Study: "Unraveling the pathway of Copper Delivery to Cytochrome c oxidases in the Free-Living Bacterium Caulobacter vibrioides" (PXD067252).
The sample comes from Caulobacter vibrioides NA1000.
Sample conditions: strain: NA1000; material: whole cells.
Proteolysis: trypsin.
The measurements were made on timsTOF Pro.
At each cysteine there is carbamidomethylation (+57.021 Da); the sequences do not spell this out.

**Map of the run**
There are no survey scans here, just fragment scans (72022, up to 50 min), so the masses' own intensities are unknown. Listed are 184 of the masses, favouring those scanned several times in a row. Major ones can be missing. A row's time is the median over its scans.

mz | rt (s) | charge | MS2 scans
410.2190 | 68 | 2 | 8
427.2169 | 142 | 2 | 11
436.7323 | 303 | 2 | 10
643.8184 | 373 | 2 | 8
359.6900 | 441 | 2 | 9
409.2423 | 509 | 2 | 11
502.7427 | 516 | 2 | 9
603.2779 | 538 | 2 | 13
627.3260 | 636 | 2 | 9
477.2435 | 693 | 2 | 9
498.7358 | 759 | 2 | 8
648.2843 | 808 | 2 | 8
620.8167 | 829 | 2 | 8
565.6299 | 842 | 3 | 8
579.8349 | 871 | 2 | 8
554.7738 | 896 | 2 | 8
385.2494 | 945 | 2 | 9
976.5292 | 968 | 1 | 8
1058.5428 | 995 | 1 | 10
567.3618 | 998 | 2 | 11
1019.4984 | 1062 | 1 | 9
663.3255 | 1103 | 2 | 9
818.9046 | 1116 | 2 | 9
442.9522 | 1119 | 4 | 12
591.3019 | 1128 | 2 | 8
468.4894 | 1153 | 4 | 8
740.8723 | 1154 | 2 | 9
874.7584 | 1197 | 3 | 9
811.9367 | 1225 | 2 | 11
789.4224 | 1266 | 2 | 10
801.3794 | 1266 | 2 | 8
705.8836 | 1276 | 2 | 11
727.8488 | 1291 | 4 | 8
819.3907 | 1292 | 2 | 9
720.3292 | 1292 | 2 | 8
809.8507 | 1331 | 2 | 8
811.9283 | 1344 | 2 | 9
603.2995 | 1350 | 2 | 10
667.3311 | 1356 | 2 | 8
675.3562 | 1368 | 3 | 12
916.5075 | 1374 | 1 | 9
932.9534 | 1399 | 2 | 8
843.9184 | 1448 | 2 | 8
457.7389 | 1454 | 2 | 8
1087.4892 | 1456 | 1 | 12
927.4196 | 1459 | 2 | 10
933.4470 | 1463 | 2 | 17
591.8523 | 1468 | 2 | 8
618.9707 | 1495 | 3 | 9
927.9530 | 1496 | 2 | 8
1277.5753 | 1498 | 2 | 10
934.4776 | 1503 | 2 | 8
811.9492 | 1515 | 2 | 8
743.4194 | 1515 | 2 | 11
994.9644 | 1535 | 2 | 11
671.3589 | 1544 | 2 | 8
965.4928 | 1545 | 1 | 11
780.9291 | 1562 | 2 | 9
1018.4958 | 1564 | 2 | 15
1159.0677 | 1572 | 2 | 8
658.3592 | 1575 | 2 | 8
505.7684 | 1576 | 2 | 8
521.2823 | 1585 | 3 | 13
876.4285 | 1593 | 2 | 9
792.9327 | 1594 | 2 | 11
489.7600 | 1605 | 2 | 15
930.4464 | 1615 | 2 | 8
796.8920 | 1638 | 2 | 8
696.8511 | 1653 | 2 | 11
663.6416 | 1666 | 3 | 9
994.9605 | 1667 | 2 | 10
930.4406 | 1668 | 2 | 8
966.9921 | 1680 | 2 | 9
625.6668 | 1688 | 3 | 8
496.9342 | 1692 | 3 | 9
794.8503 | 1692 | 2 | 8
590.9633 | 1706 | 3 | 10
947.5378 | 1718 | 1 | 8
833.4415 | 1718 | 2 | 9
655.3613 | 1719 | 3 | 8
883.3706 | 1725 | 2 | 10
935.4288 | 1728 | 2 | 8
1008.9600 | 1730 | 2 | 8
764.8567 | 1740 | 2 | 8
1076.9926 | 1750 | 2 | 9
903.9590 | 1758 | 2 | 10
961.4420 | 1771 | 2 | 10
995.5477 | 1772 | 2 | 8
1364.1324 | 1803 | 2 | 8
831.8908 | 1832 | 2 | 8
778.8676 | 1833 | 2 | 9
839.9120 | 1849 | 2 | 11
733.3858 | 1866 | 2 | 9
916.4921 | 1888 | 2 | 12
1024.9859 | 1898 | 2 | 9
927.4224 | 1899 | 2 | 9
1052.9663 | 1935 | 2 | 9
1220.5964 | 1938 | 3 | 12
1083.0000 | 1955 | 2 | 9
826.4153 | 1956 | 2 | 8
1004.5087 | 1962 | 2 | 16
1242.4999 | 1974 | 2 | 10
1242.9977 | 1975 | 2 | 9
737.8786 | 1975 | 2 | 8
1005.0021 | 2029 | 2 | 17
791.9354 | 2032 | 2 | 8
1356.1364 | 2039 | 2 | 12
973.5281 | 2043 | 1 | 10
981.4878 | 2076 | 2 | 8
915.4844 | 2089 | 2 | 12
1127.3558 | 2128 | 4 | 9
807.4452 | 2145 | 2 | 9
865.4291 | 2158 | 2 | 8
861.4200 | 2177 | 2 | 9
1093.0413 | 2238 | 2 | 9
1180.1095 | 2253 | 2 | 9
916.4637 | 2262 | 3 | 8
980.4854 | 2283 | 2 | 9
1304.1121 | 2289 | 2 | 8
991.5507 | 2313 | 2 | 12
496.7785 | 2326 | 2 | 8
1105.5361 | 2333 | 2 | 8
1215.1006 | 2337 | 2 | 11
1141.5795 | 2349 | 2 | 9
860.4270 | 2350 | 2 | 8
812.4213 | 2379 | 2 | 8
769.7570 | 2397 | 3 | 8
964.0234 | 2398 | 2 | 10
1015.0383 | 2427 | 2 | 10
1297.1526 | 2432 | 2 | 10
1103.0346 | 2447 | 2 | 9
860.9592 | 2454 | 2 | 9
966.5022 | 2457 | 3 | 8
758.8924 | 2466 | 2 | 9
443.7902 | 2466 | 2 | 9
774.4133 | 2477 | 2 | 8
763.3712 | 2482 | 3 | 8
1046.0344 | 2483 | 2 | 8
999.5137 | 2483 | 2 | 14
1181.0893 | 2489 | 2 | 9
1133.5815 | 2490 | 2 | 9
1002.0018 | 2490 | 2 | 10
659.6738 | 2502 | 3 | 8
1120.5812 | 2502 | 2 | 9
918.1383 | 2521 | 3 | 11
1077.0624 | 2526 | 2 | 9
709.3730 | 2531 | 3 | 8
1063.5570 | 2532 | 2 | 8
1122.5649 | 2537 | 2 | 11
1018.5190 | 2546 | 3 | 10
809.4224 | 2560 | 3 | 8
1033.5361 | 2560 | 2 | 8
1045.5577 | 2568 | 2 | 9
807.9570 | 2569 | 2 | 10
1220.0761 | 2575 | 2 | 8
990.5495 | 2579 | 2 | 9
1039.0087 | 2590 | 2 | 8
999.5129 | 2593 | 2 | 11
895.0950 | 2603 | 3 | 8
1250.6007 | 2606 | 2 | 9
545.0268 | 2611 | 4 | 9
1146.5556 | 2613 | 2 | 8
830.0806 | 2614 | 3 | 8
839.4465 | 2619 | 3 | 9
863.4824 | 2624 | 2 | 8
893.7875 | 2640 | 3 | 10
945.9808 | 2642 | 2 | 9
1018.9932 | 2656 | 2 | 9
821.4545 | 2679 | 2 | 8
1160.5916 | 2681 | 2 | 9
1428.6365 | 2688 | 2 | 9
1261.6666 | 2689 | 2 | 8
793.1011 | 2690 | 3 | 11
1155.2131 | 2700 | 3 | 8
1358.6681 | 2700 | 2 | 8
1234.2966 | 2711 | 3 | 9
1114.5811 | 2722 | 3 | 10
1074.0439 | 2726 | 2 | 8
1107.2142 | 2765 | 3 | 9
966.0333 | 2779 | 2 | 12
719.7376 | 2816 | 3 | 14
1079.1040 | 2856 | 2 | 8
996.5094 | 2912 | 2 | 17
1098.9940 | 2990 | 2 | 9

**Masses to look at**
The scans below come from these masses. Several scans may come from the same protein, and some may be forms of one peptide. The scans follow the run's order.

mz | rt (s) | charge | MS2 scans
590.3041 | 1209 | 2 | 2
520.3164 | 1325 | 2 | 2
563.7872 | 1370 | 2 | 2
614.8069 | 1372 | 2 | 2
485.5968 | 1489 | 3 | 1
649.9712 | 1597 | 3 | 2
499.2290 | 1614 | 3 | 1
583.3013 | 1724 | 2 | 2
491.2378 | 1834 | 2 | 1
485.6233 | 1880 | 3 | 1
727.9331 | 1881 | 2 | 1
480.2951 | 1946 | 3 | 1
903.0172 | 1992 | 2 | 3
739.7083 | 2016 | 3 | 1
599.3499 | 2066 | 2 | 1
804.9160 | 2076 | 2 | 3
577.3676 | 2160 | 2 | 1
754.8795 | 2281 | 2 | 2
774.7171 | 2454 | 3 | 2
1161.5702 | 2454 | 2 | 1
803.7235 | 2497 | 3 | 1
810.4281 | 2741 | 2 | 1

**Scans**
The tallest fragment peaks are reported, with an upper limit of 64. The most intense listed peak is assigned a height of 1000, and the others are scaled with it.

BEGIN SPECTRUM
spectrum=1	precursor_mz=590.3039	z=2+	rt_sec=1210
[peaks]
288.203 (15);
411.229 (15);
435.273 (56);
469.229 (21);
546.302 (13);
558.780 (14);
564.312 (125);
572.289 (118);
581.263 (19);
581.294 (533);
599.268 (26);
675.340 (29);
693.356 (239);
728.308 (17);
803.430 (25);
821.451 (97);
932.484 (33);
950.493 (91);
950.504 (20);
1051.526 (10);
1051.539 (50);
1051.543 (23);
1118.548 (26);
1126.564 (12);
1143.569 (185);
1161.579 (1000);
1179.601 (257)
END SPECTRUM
Peptide: QTEKEEFLR
Reliability: 99%
From: GTP pyrophosphokinase rsh (spoT, A0A0H3C9W6)
Explained peaks: 288.203 (y2) | 411.229 (y6 2+) | 435.273 (y3) | 546.302 (y4-H2O) | 564.312 (y4) | 581.294 (parent-H2O 2+) | 599.268 (b5-NH3) | 675.340 (y5-H2O) | 693.356 (y5) | 728.308 (b6-NH3) | 821.451 (y6) | 932.484 (y7-H2O) | 950.493 (y7) | 1051.543 (y8) | 1179.601 (parent)

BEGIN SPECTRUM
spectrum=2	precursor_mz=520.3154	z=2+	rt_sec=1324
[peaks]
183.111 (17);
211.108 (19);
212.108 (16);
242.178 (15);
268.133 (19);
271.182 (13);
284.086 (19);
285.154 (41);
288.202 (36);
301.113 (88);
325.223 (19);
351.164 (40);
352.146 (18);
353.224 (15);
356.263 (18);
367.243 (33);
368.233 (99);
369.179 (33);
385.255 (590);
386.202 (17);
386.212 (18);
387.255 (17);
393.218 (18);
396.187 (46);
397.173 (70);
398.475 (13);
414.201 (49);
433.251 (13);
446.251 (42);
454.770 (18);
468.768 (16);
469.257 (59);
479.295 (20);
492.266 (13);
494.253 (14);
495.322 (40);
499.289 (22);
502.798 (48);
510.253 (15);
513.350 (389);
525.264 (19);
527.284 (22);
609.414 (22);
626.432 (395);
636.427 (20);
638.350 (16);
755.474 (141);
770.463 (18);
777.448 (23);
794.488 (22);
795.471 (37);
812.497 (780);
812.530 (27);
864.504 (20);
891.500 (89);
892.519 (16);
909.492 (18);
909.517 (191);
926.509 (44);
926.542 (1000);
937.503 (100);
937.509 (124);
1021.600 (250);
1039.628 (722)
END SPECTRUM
Peptide: INGELKPLR
Reliability: 99%
From: GTP pyrophosphokinase rsh (spoT, A0A0H3C9W6)
Explained peaks: 211.108 (b2-NH3) | 268.133 (b3-NH3) | 285.154 (b3) | 288.202 (y2) | 301.113 (int(NGE)) | 367.243 (y3-H2O) | 368.233 (y3-NH3) | 385.255 (y3) | 386.202 (a4) | 396.187 (b4-H2O) | 397.173 (b4-NH3) | 414.201 (b4) | 454.770 (y8-H2O 2+) | 499.289 (a5) | 510.253 (b5-NH3) | 513.350 (y4) | 527.284 (b5) | 609.414 (y5-NH3) | 626.432 (y5) | 638.350 (b6-NH3) | 755.474 (y6) | 794.488 (y7-H2O) | 795.471 (y7-NH3) | 812.497 (y7) | 909.517 (y8-NH3) | 926.542 (y8) | 1039.628 (parent)

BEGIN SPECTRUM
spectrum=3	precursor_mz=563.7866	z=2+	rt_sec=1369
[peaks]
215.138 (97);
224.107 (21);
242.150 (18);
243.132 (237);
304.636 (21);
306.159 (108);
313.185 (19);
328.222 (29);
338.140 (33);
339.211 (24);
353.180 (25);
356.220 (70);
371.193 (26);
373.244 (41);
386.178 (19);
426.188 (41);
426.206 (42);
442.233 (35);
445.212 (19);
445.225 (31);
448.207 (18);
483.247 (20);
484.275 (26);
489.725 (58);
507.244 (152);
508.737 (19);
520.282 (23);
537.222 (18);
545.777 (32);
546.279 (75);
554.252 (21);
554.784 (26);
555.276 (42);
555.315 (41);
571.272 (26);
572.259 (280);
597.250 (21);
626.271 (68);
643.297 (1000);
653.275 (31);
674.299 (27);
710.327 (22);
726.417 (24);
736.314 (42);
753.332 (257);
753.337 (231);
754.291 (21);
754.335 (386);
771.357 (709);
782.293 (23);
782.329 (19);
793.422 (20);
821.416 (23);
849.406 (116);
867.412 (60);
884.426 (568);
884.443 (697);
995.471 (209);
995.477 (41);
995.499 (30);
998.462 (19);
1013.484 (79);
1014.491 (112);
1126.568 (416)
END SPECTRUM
Peptide: LELQAEHMR
Reliability: 99%
From: GTP pyrophosphokinase rsh (spoT, A0A0H3C9W6)
Explained peaks: 215.138 (a2) | 242.150 (int(LQ)) | 243.132 (b2) | 306.159 (y2) | 313.185 (int(LQA)) | 328.222 (a3) | 353.180 (int(ELQ-H2O)) | 356.220 (b3) | 371.193 (int(ELQ)) | 386.178 (y6 2+) | 426.188 (y3-NH3) | 484.275 (b4) | 507.244 (y8 2+) | 554.252 (y4-H2O) | 554.784 (parent-H2O 2+) | 555.276 (parent-NH3 2+) | 555.315 (b5) | 572.259 (y4) | 626.271 (y5-NH3) | 643.297 (y5) | 753.337 (y6-H2O) | 754.335 (y6-NH3) | 771.357 (y6) | 793.422 (a7) | 821.416 (b7) | 867.412 (y7-NH3) | 884.443 (y7) | 995.471 (y8-H2O) | 1013.484 (y8) | 1126.568 (parent)

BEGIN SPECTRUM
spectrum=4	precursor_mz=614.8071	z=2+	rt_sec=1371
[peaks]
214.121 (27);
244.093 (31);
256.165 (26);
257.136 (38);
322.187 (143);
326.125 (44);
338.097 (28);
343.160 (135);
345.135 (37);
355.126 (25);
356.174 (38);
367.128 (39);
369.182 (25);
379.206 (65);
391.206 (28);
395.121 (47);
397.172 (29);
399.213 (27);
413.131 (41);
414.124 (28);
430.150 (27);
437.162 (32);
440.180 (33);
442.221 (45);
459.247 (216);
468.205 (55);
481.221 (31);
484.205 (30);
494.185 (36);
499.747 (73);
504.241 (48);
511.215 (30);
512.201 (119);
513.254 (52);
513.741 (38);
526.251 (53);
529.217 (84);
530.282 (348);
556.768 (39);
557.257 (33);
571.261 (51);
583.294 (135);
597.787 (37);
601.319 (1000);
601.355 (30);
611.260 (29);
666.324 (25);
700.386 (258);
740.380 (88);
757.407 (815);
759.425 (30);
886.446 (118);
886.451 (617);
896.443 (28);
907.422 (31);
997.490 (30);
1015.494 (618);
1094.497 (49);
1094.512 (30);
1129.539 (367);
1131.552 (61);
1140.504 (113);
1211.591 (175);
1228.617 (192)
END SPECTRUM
Peptide: VNEEGVAAHFR
Reliability: 99%
From: GTP pyrophosphokinase rsh (spoT, A0A0H3C9W6)
Explained peaks: 214.121 (b2) | 244.093 (int(NE)) | 322.187 (y2) | 343.160 (b3) | 379.206 (y7 2+) | 442.221 (y3-NH3) | 459.247 (y3) | 511.215 (b5-H2O) | 512.201 (b5-NH3) | 513.254 (y4-NH3) | 529.217 (b5) | 530.282 (y4) | 556.768 (y10-NH3 2+) | 601.319 (y5) | 611.260 (b6-NH3) | 700.386 (y6) | 740.380 (y7-NH3) | 757.407 (y7) | 886.451 (y8) | 907.422 (b9) | 997.490 (y9-H2O) | 1015.494 (y9) | 1129.539 (y10)

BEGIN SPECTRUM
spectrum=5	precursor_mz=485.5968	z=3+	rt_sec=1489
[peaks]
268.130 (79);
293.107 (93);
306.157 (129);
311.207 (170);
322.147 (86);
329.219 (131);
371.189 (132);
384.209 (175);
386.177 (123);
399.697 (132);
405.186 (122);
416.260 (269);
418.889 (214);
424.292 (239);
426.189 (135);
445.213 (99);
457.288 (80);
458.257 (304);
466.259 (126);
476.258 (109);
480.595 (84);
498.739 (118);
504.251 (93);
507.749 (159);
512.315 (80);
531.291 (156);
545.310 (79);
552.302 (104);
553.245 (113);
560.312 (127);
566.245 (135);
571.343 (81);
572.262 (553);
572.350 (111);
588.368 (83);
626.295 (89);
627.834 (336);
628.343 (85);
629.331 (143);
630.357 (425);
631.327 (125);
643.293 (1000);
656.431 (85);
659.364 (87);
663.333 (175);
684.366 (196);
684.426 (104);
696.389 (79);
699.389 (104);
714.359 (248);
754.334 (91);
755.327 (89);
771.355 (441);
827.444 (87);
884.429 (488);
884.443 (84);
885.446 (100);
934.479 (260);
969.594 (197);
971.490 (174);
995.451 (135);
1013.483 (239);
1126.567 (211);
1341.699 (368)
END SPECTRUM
Compared with scan 3, the neutral mass is about 328.21 Da heavier. The peaks in common include that scan's y2, y4, y5, y6, y6 2+, y7 and y8. Shifted by that mass: that scan's b2 to 571.343 (b5 here), b3 to 684.426 (b6 here).
Peptide: LSKLELQAEHMR
Reliability: 99%
From: GTP pyrophosphokinase rsh (spoT, A0A0H3C9W6)
Explained peaks: 306.157 (y2) | 311.207 (b3-H2O) | 322.147 (y5 2+) | 329.219 (b3) | 371.189 (int(ELQ)) | 386.177 (y6 2+) | 418.889 (y10 3+) | 424.292 (b4-H2O) | 426.189 (y3-NH3) | 458.257 (int(SKLE)) | 498.739 (y8-NH3 2+) | 571.343 (b5) | 572.262 (y4) | 627.834 (y10 2+) | 643.293 (y5) | 656.431 (a6) | 684.426 (b6) | 754.334 (y6-NH3) | 771.355 (y6) | 884.443 (y7) | 1013.483 (y8) | 1126.567 (y9) | 1341.699 (y11)

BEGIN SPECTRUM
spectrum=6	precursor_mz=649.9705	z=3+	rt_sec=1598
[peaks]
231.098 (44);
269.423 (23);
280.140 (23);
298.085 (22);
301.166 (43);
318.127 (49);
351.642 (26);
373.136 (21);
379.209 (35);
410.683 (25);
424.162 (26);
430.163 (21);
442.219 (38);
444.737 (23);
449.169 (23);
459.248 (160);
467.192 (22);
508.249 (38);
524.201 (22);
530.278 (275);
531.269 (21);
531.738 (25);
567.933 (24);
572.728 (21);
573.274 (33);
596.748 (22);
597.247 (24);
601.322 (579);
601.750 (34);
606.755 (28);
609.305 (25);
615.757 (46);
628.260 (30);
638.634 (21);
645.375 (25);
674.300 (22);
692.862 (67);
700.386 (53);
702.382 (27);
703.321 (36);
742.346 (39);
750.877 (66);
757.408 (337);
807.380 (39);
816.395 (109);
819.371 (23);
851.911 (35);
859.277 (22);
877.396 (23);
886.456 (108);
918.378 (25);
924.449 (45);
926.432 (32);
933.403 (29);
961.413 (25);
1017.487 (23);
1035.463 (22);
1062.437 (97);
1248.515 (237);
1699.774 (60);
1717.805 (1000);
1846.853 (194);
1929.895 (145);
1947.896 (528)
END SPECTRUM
Against scan 4, this peptide measures about 719.29 Da heavier. The peaks in common include scan 4's y3, y4, y5, y6, y7, y7 2+ and y8. Shifted by that mass: scan 4's b2 to 933.403 (b8 here), b3 to 1062.437 (b9 here), b5 to 1248.515 (b11 here).
Peptide: TESMDRVNEEGVAAHFR
Reliability: 99%
From: GTP pyrophosphokinase rsh (spoT, A0A0H3C9W6)
Explained peaks: 231.098 (b2) | 280.140 (int(AAH)) | 301.166 (y5 2+) | 318.127 (b3) | 351.642 (b6-H2O 2+) | 373.136 (int(NEE)) | 379.209 (y7 2+) | 442.219 (y3-NH3) | 449.169 (b4) | 459.248 (y3) | 508.249 (y9 2+) | 530.278 (y4) | 531.738 (b9 2+) | 573.274 (y15 3+) | 601.322 (y5) | 615.757 (b11-H2O 2+) | 674.300 (b12 2+) | 692.862 (y12 2+) | 700.386 (y6) | 757.408 (y7) | 807.380 (y14-NH3 2+) | 819.371 (b7) | 886.456 (y8) | 933.403 (b8) | 1062.437 (b9) | 1248.515 (b11) | 1699.774 (y15-H2O) | 1717.805 (y15) | 1846.853 (y16) | 1947.896 (parent)

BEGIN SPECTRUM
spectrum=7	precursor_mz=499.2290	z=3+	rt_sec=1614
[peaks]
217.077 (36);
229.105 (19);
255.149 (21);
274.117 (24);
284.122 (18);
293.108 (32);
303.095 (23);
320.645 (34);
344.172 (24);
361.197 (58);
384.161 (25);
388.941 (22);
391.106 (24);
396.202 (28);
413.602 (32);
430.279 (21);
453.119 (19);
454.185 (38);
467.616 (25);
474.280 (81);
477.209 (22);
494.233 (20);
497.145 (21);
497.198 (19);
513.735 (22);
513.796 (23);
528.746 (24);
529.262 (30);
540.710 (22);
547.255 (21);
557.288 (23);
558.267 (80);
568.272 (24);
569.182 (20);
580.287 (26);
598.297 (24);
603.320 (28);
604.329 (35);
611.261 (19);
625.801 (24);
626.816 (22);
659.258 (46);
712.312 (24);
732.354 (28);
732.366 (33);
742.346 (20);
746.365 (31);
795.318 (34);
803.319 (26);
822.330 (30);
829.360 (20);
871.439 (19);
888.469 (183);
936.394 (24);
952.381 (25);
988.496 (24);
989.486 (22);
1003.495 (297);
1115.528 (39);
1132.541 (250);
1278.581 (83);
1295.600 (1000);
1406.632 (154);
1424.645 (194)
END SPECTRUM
Peptide: AEYEDREELWR
Reliability: 99%
From: GTP pyrophosphokinase rsh (spoT, A0A0H3C9W6)
Explained peaks: 344.172 (y2-NH3) | 361.197 (y2) | 474.280 (y3) | 603.320 (y4) | 732.366 (y5) | 871.439 (y6-NH3) | 888.469 (y6) | 1003.495 (y7) | 1132.541 (y8) | 1278.581 (y9-NH3) | 1295.600 (y9) | 1406.632 (y10-H2O) | 1424.645 (y10)

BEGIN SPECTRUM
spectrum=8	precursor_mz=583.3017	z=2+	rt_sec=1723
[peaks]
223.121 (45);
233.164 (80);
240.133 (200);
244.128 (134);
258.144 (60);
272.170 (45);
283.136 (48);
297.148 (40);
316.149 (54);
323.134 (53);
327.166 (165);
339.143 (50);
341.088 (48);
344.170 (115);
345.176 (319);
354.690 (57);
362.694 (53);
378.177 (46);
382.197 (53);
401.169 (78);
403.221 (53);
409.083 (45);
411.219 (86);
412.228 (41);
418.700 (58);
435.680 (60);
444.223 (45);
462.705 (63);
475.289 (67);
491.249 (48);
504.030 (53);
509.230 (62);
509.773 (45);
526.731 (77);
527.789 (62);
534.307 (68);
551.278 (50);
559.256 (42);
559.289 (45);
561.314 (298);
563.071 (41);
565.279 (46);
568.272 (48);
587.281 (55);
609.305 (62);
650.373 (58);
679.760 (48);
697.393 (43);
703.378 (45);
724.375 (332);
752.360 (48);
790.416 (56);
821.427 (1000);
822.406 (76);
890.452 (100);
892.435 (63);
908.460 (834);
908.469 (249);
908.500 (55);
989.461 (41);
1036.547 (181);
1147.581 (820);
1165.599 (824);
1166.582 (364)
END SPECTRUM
Peptide: EKSPYSIWR
Reliability: 99%
From: GTP pyrophosphokinase rsh (spoT, A0A0H3C9W6)
Explained peaks: 240.133 (b2-H2O) | 258.144 (b2) | 327.166 (b3-H2O) | 344.170 (y2-NH3) | 345.176 (b3) | 362.694 (y5 2+) | 411.219 (y6 2+) | 509.773 (y8-H2O 2+) | 561.314 (y4) | 587.281 (b5-H2O) | 724.375 (y5) | 821.427 (y6) | 890.452 (y7-H2O) | 908.460 (y7) | 1036.547 (y8) | 1165.599 (parent)

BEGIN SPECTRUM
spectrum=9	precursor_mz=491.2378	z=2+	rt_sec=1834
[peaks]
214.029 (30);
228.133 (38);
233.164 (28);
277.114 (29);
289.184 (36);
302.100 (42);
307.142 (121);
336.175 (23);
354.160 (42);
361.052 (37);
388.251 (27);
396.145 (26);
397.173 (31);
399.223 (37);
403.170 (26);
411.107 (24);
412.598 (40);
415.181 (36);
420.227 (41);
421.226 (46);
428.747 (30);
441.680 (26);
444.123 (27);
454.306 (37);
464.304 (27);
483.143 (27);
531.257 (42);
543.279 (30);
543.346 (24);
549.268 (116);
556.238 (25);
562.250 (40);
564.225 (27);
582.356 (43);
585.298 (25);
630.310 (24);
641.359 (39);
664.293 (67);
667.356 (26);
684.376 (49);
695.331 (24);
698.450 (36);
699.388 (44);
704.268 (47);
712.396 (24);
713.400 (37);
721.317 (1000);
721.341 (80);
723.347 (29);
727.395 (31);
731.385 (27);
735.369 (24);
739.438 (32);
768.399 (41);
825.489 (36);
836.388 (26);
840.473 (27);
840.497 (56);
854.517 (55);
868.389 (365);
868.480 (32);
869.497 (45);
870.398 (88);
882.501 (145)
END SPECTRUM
Peptide: none found

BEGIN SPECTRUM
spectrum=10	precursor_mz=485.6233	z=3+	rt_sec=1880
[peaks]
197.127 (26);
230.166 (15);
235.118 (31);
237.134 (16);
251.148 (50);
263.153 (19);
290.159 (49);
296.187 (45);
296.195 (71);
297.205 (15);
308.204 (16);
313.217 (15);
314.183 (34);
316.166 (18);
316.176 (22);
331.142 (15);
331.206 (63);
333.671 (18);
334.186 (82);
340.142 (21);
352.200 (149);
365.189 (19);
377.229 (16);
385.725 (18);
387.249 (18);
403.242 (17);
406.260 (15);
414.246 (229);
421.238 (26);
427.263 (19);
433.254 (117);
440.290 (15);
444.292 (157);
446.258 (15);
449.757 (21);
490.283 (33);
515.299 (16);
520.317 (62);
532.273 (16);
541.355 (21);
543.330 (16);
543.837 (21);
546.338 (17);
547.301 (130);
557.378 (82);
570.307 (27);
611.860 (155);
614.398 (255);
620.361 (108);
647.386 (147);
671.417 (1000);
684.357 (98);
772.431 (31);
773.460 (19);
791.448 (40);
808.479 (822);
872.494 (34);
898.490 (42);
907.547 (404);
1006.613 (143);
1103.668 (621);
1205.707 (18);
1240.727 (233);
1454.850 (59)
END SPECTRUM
Peptide: TLHPVVHGGLLGVR
Reliability: 99%
From: Bifunctional purine biosynthesis protein PurH (purH, Q9ABY4)
Explained peaks: 197.127 (b2-H2O) | 235.118 (int(HP)) | 237.134 (int(VH)) | 251.148 (int(LH)) | 296.195 (int(PVV)) | 314.183 (y3-NH3) | 331.206 (y3) | 334.186 (b3-H2O) | 352.200 (b3) | 414.246 (y12 3+) | 421.238 (b8 2+) | 427.263 (y4-NH3) | 433.254 (int(HPVV)) | 444.292 (y4) | 547.301 (int(PVVHGG)) | 557.378 (y5) | 614.398 (y6) | 647.386 (b6) | 671.417 (y7) | 791.448 (y8-NH3) | 808.479 (y8) | 898.490 (b9) | 907.547 (y9) | 1006.613 (y10) | 1103.668 (y11) | 1240.727 (y12) | 1454.850 (parent)

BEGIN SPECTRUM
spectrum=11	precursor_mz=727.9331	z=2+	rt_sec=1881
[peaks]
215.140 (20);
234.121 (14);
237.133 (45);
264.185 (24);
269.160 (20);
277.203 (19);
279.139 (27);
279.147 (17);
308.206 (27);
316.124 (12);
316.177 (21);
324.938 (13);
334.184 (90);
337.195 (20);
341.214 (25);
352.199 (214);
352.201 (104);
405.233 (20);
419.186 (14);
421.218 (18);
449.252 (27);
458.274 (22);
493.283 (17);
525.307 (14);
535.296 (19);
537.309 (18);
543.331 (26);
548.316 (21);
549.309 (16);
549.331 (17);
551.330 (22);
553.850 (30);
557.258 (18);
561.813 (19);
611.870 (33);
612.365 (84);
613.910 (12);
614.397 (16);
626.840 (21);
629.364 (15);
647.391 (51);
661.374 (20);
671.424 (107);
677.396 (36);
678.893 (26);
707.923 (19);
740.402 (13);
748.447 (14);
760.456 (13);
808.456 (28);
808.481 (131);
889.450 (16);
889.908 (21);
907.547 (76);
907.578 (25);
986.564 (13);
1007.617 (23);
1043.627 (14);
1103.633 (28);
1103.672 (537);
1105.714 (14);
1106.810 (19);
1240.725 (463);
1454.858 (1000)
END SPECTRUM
Same neutral mass as scan 10, in a different charge state and at about the same time. Recurring here: scan 10's b3, b6, y6, y7, y8, y9, y11 and y12.
Peptide: TLHPVVHGGLLGVR
Reliability: 99%
From: Bifunctional purine biosynthesis protein PurH (purH, Q9ABY4)
Explained peaks: 215.140 (b2) | 237.133 (int(VH)) | 334.184 (b3-H2O) | 352.199 (b3) | 449.252 (b4) | 548.316 (b5) | 612.365 (y12-NH3 2+) | 614.397 (y6) | 647.391 (b6) | 671.424 (y7) | 808.481 (y8) | 907.547 (y9) | 1103.672 (y11) | 1240.725 (y12) | 1454.858 (parent)

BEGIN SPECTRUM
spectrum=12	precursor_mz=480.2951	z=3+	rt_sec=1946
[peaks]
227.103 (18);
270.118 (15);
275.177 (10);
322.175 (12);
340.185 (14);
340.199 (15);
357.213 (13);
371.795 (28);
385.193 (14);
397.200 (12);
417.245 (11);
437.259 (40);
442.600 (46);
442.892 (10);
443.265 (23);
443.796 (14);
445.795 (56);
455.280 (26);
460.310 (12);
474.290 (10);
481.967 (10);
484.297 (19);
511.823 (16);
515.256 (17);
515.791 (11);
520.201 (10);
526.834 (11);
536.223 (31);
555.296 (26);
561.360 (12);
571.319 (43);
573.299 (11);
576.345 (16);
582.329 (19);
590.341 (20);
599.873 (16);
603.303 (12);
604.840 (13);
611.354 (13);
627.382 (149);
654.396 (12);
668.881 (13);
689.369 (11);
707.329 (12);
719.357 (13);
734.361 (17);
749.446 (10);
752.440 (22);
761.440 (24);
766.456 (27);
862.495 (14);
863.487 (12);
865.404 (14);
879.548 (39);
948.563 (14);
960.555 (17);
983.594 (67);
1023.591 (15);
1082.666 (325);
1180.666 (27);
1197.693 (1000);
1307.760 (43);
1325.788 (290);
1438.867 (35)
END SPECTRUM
Peptide: LKDVSLRPILER
Reliability: 99%
From: GTP pyrophosphokinase rsh (spoT, A0A0H3C9W6)
Explained peaks: 340.185 (b3-NH3) | 357.213 (b3) | 417.245 (y3) | 442.600 (y11 3+) | 455.280 (b8 2+) | 474.290 (parent-H2O 3+) | 511.823 (b9 2+) | 590.341 (y10-H2O 2+) | 627.382 (y5) | 654.396 (y11-H2O 2+) | 766.456 (y6-NH3) | 879.548 (y7-NH3) | 983.594 (y8) | 1082.666 (y9) | 1180.666 (y10-NH3) | 1197.693 (y10) | 1325.788 (y11) | 1438.867 (parent)

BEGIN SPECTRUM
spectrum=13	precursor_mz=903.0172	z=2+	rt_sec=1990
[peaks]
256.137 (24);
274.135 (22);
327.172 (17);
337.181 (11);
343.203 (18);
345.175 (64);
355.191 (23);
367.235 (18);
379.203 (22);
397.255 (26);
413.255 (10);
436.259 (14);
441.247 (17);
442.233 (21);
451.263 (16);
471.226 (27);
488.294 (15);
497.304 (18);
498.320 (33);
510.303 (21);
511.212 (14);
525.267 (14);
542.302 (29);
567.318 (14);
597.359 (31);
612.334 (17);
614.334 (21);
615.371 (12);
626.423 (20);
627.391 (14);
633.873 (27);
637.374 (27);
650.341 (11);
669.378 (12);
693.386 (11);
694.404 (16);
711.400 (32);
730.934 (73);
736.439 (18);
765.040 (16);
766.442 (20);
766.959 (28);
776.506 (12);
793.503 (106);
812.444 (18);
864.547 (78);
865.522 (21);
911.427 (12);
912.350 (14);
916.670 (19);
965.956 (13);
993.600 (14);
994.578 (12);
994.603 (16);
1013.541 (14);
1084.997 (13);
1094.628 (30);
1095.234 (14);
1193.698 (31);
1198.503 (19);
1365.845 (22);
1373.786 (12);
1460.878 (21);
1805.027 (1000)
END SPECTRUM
Peptide: SSVAPVAVTEAPAKPRPK
Reliability: 90%
From: GTP pyrophosphokinase rsh (spoT, A0A0H3C9W6)
Explained peaks: 274.135 (b3) | 327.172 (b4-H2O) | 345.175 (b4) | 367.235 (int(VAPV)) | 442.233 (b5) | 488.294 (y9-H2O 2+) | 497.304 (y9 2+) | 597.359 (y11 2+) | 612.334 (b7) | 693.386 (b8-H2O) | 711.400 (b8) | 730.934 (y14 2+) | 766.442 (y15 2+) | 793.503 (y7) | 812.444 (b9) | 864.547 (y8) | 993.600 (y9) | 994.603 (y9 isotope) | 1094.628 (y10) | 1193.698 (y11) | 1460.878 (y14) | 1805.027 (parent)

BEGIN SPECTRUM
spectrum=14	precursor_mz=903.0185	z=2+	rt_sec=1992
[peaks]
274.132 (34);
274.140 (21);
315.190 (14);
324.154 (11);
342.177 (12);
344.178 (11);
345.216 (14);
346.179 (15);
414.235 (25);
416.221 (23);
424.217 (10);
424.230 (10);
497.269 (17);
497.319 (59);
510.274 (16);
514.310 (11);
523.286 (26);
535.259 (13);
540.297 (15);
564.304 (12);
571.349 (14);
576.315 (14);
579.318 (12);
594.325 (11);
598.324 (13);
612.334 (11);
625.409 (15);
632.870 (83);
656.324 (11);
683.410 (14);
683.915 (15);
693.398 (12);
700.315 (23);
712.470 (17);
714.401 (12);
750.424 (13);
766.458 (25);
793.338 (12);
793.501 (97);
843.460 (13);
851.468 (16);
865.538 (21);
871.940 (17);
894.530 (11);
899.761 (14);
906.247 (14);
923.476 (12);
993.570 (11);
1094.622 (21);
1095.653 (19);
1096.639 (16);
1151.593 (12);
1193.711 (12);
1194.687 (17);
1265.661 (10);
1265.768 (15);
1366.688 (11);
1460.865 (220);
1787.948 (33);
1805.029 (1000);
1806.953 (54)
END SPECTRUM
Same precursor as scan 13 and at about the same time. The peaks in common include scan 13's b3, b7, y7, y10, y11, y14 and y15 2+.
Peptide: SSVAPVAVTEAPAKPRPK
Reliability: 99%
From: GTP pyrophosphokinase rsh (spoT, A0A0H3C9W6)
Explained peaks: 274.140 (b3) | 424.217 (b5-H2O) | 497.319 (y4) | 523.286 (b6-H2O) | 594.325 (b7-H2O) | 612.334 (b7) | 625.409 (y5) | 632.870 (y12 2+) | 693.398 (b8-H2O) | 766.458 (y15 2+) | 793.501 (y7) | 923.476 (b10-H2O) | 993.570 (y9) | 1094.622 (y10) | 1193.711 (y11) | 1460.865 (y14) | 1805.029 (parent)

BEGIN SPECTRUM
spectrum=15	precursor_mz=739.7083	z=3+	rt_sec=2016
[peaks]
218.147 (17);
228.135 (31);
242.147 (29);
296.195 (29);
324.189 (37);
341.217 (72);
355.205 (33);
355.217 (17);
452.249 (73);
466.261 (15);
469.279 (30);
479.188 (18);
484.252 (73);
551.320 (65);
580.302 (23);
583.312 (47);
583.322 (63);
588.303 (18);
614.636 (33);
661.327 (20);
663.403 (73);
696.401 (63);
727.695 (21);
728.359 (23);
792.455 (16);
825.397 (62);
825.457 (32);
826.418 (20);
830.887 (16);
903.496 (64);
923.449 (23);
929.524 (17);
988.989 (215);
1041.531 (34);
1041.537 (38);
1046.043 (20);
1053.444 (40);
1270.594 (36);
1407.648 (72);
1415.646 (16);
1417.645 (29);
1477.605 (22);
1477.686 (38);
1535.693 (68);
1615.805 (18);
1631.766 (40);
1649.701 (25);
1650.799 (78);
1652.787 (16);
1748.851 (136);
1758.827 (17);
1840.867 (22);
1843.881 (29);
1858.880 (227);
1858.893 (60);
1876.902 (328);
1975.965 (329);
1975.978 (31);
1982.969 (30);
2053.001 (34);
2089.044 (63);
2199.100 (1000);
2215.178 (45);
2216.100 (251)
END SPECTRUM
Peptide: QLVQVLEHGGDSEELVEHAK
Reliability: 99%
From: GTP pyrophosphokinase rsh (spoT, A0A0H3C9W6)
Explained peaks: 218.147 (y2) | 242.147 (b2) | 324.189 (b3-NH3) | 341.217 (b3) | 355.205 (y3) | 452.249 (b4-NH3) | 469.279 (b4) | 484.252 (y4) | 551.320 (b5-NH3) | 580.302 (b11-NH3 2+) | 583.322 (y5) | 696.401 (y6) | 792.455 (b7-H2O) | 825.397 (y15 2+) | 825.457 (y7) | 923.449 (b17-NH3 2+) | 929.524 (b8-H2O) | 1041.531 (y9) | 1270.594 (y12) | 1407.648 (y13) | 1631.766 (y15-H2O) | 1748.851 (y16) | 1858.893 (y17-H2O) | 1876.902 (y17) | 1975.978 (y18) | 1982.969 (b18-NH3) | 2053.001 (b19-H2O) | 2089.044 (y19)

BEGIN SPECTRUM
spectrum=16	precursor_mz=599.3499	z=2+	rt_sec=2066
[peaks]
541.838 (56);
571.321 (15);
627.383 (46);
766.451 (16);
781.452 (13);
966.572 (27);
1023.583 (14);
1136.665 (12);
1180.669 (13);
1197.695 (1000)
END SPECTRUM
Peptide: DVSLRPILER
Reliability: 90%
From: GTP pyrophosphokinase rsh (spoT, A0A0H3C9W6)
Explained peaks: 541.838 (y9 2+) | 571.321 (b5) | 627.383 (y5) | 766.451 (y6-NH3) | 781.452 (b7) | 966.572 (y8-NH3) | 1023.583 (b9) | 1197.695 (parent)

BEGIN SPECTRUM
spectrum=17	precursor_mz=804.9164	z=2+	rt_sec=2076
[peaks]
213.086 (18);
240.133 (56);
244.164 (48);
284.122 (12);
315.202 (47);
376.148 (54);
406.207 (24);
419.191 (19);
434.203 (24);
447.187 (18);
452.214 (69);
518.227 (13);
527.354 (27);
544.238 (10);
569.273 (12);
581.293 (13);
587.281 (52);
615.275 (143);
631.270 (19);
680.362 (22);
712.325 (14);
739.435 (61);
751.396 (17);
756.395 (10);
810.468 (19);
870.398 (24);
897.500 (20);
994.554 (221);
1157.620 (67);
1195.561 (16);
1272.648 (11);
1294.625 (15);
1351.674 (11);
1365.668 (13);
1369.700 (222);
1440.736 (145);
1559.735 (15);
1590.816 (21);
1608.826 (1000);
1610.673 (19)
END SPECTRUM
Peptide: PAAPDYPSAPDLVAPK
Reliability: 99%
From: Bifunctional purine biosynthesis protein PurH (purH, Q9ABY4)
Explained peaks: 213.086 (int(PD)) | 240.133 (b3) | 244.164 (y2) | 284.122 (int(APD)) | 315.202 (y3) | 376.148 (int(PDY)) | 419.191 (int(YPSA)) | 434.203 (b5-H2O) | 447.187 (int(APDY)) | 452.214 (b5) | 527.354 (y5) | 581.293 (int(PSAPDL)) | 587.281 (a6) | 615.275 (b6) | 631.270 (int(PDYPSA)) | 712.325 (b7) | 739.435 (y7) | 756.395 (y15 2+) | 810.468 (y8) | 870.398 (b9) | 897.500 (y9) | 994.554 (y10) | 1157.620 (y11) | 1195.561 (b12) | 1272.648 (y12) | 1294.625 (b13) | 1351.674 (y13-H2O) | 1365.668 (b14) | 1369.700 (y13) | 1440.736 (y14) | 1608.826 (parent)

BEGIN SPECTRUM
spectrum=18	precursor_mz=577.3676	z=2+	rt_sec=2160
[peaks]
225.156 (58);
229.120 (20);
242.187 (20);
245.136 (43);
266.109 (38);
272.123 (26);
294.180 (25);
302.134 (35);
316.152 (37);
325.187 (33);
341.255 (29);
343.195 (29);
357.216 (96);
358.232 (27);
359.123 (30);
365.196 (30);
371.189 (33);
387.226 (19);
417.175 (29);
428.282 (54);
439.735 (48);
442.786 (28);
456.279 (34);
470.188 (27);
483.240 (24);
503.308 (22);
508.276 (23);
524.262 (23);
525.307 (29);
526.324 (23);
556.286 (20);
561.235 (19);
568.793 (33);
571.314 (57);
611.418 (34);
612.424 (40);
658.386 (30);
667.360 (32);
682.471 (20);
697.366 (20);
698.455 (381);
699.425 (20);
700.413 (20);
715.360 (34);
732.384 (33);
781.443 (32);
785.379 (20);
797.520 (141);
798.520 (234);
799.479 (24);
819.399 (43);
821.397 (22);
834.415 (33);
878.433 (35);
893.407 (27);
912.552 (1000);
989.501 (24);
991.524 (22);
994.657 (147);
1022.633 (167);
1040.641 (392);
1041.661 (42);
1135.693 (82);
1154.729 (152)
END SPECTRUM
Against scan 12, this peptide measures about 285.14 Da lighter. The peaks in common include scan 12's b3. Shifted by that mass: scan 12's y8 to 698.455 (y6 here), y9 to 797.520 (y7 here), y10 to 912.552 (y8 here), y11 to 1040.641 (y9 here).
Peptide: LKDVSLRPIL
Reliability: 99%
From: GTP pyrophosphokinase rsh (spoT, A0A0H3C9W6)
Explained peaks: 225.156 (b2-NH3) | 242.187 (b2) | 302.134 (int(DVS)) | 343.195 (int(KDV)) | 357.216 (b3) | 428.282 (a4) | 456.279 (b4) | 503.308 (b9-NH3 2+) | 525.307 (b5-H2O) | 611.418 (y5) | 698.455 (y6) | 797.520 (y7) | 912.552 (y8) | 1022.633 (b9) | 1040.641 (y9)

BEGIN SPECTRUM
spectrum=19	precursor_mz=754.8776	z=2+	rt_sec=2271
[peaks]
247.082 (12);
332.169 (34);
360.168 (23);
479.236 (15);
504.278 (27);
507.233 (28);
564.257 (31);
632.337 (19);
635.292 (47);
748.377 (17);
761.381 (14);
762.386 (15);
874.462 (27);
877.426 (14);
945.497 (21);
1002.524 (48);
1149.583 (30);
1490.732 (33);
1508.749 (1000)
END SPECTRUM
Peptide: none found

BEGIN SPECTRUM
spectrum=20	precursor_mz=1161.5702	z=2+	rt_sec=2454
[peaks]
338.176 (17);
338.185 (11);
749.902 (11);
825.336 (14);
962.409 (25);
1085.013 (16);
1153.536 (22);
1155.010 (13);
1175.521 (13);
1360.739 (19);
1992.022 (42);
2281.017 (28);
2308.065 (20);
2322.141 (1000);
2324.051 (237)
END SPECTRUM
Peptide: ASGDPYYAHPIEVAGILTEYR
Reliability: 60%
From: GTP pyrophosphokinase rsh (spoT, A0A0H3C9W6), if the peptide is right
Explained peaks: 338.185 (y2) | 825.336 (b8) | 962.409 (b9) | 1360.739 (y12) | 1992.022 (y17) | 2322.141 (parent)

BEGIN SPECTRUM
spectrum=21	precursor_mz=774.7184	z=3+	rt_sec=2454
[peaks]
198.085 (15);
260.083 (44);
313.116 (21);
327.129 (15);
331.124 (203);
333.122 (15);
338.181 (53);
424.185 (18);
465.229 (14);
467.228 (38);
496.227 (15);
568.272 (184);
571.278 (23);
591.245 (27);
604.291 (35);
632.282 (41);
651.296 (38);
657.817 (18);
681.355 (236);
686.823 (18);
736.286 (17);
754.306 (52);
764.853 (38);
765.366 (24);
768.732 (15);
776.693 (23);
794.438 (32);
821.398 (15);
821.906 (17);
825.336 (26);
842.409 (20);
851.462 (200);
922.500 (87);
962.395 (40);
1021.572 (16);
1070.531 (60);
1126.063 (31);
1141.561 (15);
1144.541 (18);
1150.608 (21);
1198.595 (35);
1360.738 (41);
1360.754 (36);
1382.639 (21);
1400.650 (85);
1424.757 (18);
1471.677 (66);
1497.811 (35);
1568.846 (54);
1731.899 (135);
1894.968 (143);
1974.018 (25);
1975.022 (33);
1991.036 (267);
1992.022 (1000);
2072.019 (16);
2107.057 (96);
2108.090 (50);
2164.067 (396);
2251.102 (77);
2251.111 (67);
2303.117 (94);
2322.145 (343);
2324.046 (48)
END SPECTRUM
Peptide: ASGDPYYAHPIEVAGILTEYR
Reliability: 99%
From: GTP pyrophosphokinase rsh (spoT, A0A0H3C9W6)
Explained peaks: 198.085 (b3-H2O) | 313.116 (b4-H2O) | 331.124 (b4) | 338.181 (y2) | 424.185 (int(PYY)) | 467.228 (y3) | 568.272 (y4) | 591.245 (b6) | 632.282 (int(PYYAH)) | 651.296 (b12 2+) | 681.355 (y5) | 736.286 (b7-H2O) | 754.306 (b7) | 764.853 (b15 2+) | 794.438 (y6) | 821.398 (b16 2+) | 821.906 (b16 2+ isotope) | 825.336 (b8) | 851.462 (y7) | 922.500 (y8) | 962.395 (b9) | 1021.572 (y9) | 1126.063 (y20 2+) | 1150.608 (y10) | 1360.754 (y12) | 1382.639 (b13-H2O) | 1400.650 (b13) | 1471.677 (b14) | 1497.811 (y13) | 1568.846 (y14) | 1731.899 (y15) | 1894.968 (y16) | 1974.018 (y17-H2O) | 1975.022 (y17-NH3) | 1992.022 (y17) | 2107.057 (y18) | 2164.067 (y19) | 2251.102 (y20) | 2322.145 (parent)

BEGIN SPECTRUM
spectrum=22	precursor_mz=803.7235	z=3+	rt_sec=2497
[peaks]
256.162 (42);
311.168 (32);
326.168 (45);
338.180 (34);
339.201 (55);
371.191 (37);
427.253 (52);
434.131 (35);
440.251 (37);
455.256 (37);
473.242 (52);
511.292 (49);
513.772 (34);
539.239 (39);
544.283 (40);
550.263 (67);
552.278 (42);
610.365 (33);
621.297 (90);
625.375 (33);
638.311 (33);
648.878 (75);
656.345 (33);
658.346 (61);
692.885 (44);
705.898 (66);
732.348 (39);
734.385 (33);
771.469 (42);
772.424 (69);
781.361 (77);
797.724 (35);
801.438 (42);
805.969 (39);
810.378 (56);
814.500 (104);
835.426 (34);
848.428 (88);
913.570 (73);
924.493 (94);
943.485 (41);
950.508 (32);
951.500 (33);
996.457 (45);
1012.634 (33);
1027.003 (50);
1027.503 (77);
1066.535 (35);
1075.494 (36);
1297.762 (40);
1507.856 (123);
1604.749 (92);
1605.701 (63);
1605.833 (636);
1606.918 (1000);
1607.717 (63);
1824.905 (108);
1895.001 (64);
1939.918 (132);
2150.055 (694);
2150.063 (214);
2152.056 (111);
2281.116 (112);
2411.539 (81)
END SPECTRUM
Peptide: GAMPLDFAYAVHTSVGDTCIGVK
Reliability: 90%
From: GTP pyrophosphokinase rsh (spoT, A0A0H3C9W6)
Explained peaks: 338.180 (int(VHT)) | 473.242 (int(PLDF)) | 732.348 (b7) | 797.724 (parent-H2O 3+) | 1027.003 (y19 2+) | 1027.503 (y19 2+ isotope) | 1066.535 (y20-H2O 2+) | 1824.905 (y17) | 1939.918 (y18) | 2150.055 (y20) | 2281.116 (y21)

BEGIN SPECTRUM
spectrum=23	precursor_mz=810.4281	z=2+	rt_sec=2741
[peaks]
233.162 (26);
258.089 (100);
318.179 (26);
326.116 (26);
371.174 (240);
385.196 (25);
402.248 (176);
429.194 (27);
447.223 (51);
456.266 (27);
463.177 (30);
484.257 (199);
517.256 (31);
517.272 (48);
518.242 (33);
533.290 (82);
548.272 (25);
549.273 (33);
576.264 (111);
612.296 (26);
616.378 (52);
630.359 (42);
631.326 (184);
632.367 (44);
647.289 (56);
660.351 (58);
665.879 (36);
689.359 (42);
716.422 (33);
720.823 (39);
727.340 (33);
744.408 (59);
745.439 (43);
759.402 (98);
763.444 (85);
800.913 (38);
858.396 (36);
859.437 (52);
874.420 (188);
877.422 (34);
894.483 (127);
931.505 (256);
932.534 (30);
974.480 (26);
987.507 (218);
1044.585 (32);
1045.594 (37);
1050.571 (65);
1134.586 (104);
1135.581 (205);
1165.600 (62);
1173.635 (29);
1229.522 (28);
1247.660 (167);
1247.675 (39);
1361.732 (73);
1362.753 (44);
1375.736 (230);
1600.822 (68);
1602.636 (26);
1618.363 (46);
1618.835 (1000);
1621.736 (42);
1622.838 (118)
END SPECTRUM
Peptide: LFGEEIGELVEGVTK
Reliability: 90%
From: GTP pyrophosphokinase rsh (spoT, A0A0H3C9W6)
Explained peaks: 233.162 (a2) | 318.179 (b3) | 447.223 (b4) | 533.290 (y5) | 548.272 (a5) | 576.264 (b5) | 632.367 (y6) | 689.359 (b6) | 745.439 (y7) | 931.505 (y9) | 1044.585 (y10) | 1045.594 (y10 isotope) | 1173.635 (y11)

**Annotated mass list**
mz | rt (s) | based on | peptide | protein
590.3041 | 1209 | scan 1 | QTEKEEFLR | spoT
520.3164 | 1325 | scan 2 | INGELKPLR | spoT
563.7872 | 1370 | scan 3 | LELQAEHMR | spoT
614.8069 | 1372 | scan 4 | VNEEGVAAHFR | spoT
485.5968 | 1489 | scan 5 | LSKLELQAEHMR | spoT
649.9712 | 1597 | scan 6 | TESMDRVNEEGVAAHFR | spoT
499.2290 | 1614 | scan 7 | AEYEDREELWR | spoT
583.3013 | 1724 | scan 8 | EKSPYSIWR | spoT
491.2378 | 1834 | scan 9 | unknown | -
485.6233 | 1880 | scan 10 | TLHPVVHGGLLGVR | purH
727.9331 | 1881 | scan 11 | TLHPVVHGGLLGVR | purH
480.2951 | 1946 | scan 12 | LKDVSLRPILER | spoT
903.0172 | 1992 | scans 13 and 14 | SSVAPVAVTEAPAKPRPK | spoT
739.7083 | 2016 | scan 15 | QLVQVLEHGGDSEELVEHAK | spoT
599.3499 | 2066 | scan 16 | DVSLRPILER | spoT
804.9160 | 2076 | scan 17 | PAAPDYPSAPDLVAPK | purH
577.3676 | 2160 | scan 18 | LKDVSLRPIL | spoT
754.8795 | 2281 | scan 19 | unknown | -
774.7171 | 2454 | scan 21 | ASGDPYYAHPIEVAGILTEYR | spoT
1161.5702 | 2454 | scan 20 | ASGDPYYAHPIEVAGILTEYR (uncertain) | spoT, if the peptide is right
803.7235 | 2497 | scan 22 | GAMPLDFAYAVHTSVGDTCIGVK | spoT
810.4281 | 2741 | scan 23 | LFGEEIGELVEGVTK | spoT

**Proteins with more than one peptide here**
- Scans 1, 2, 3, 4, 5, 6, 7, 8, 12, 13, 14, 15, 16, 18, 21, 22 and 23: 16 peptides of GTP pyrophosphokinase rsh (spoT, A0A0H3C9W6). These scans cover residues 2-19, 59-79, 107-133, 257-265, 344-360, 387-406, 429-460, 502-510, 527-538 and 641-651 of its 742 residues. Scan 20 may belong here too.
- Scans 10, 11 and 17: 2 peptides of Bifunctional purine biosynthesis protein PurH (purH, Q9ABY4). These scans cover residues 2-17 and 79-92 of its 529 residues.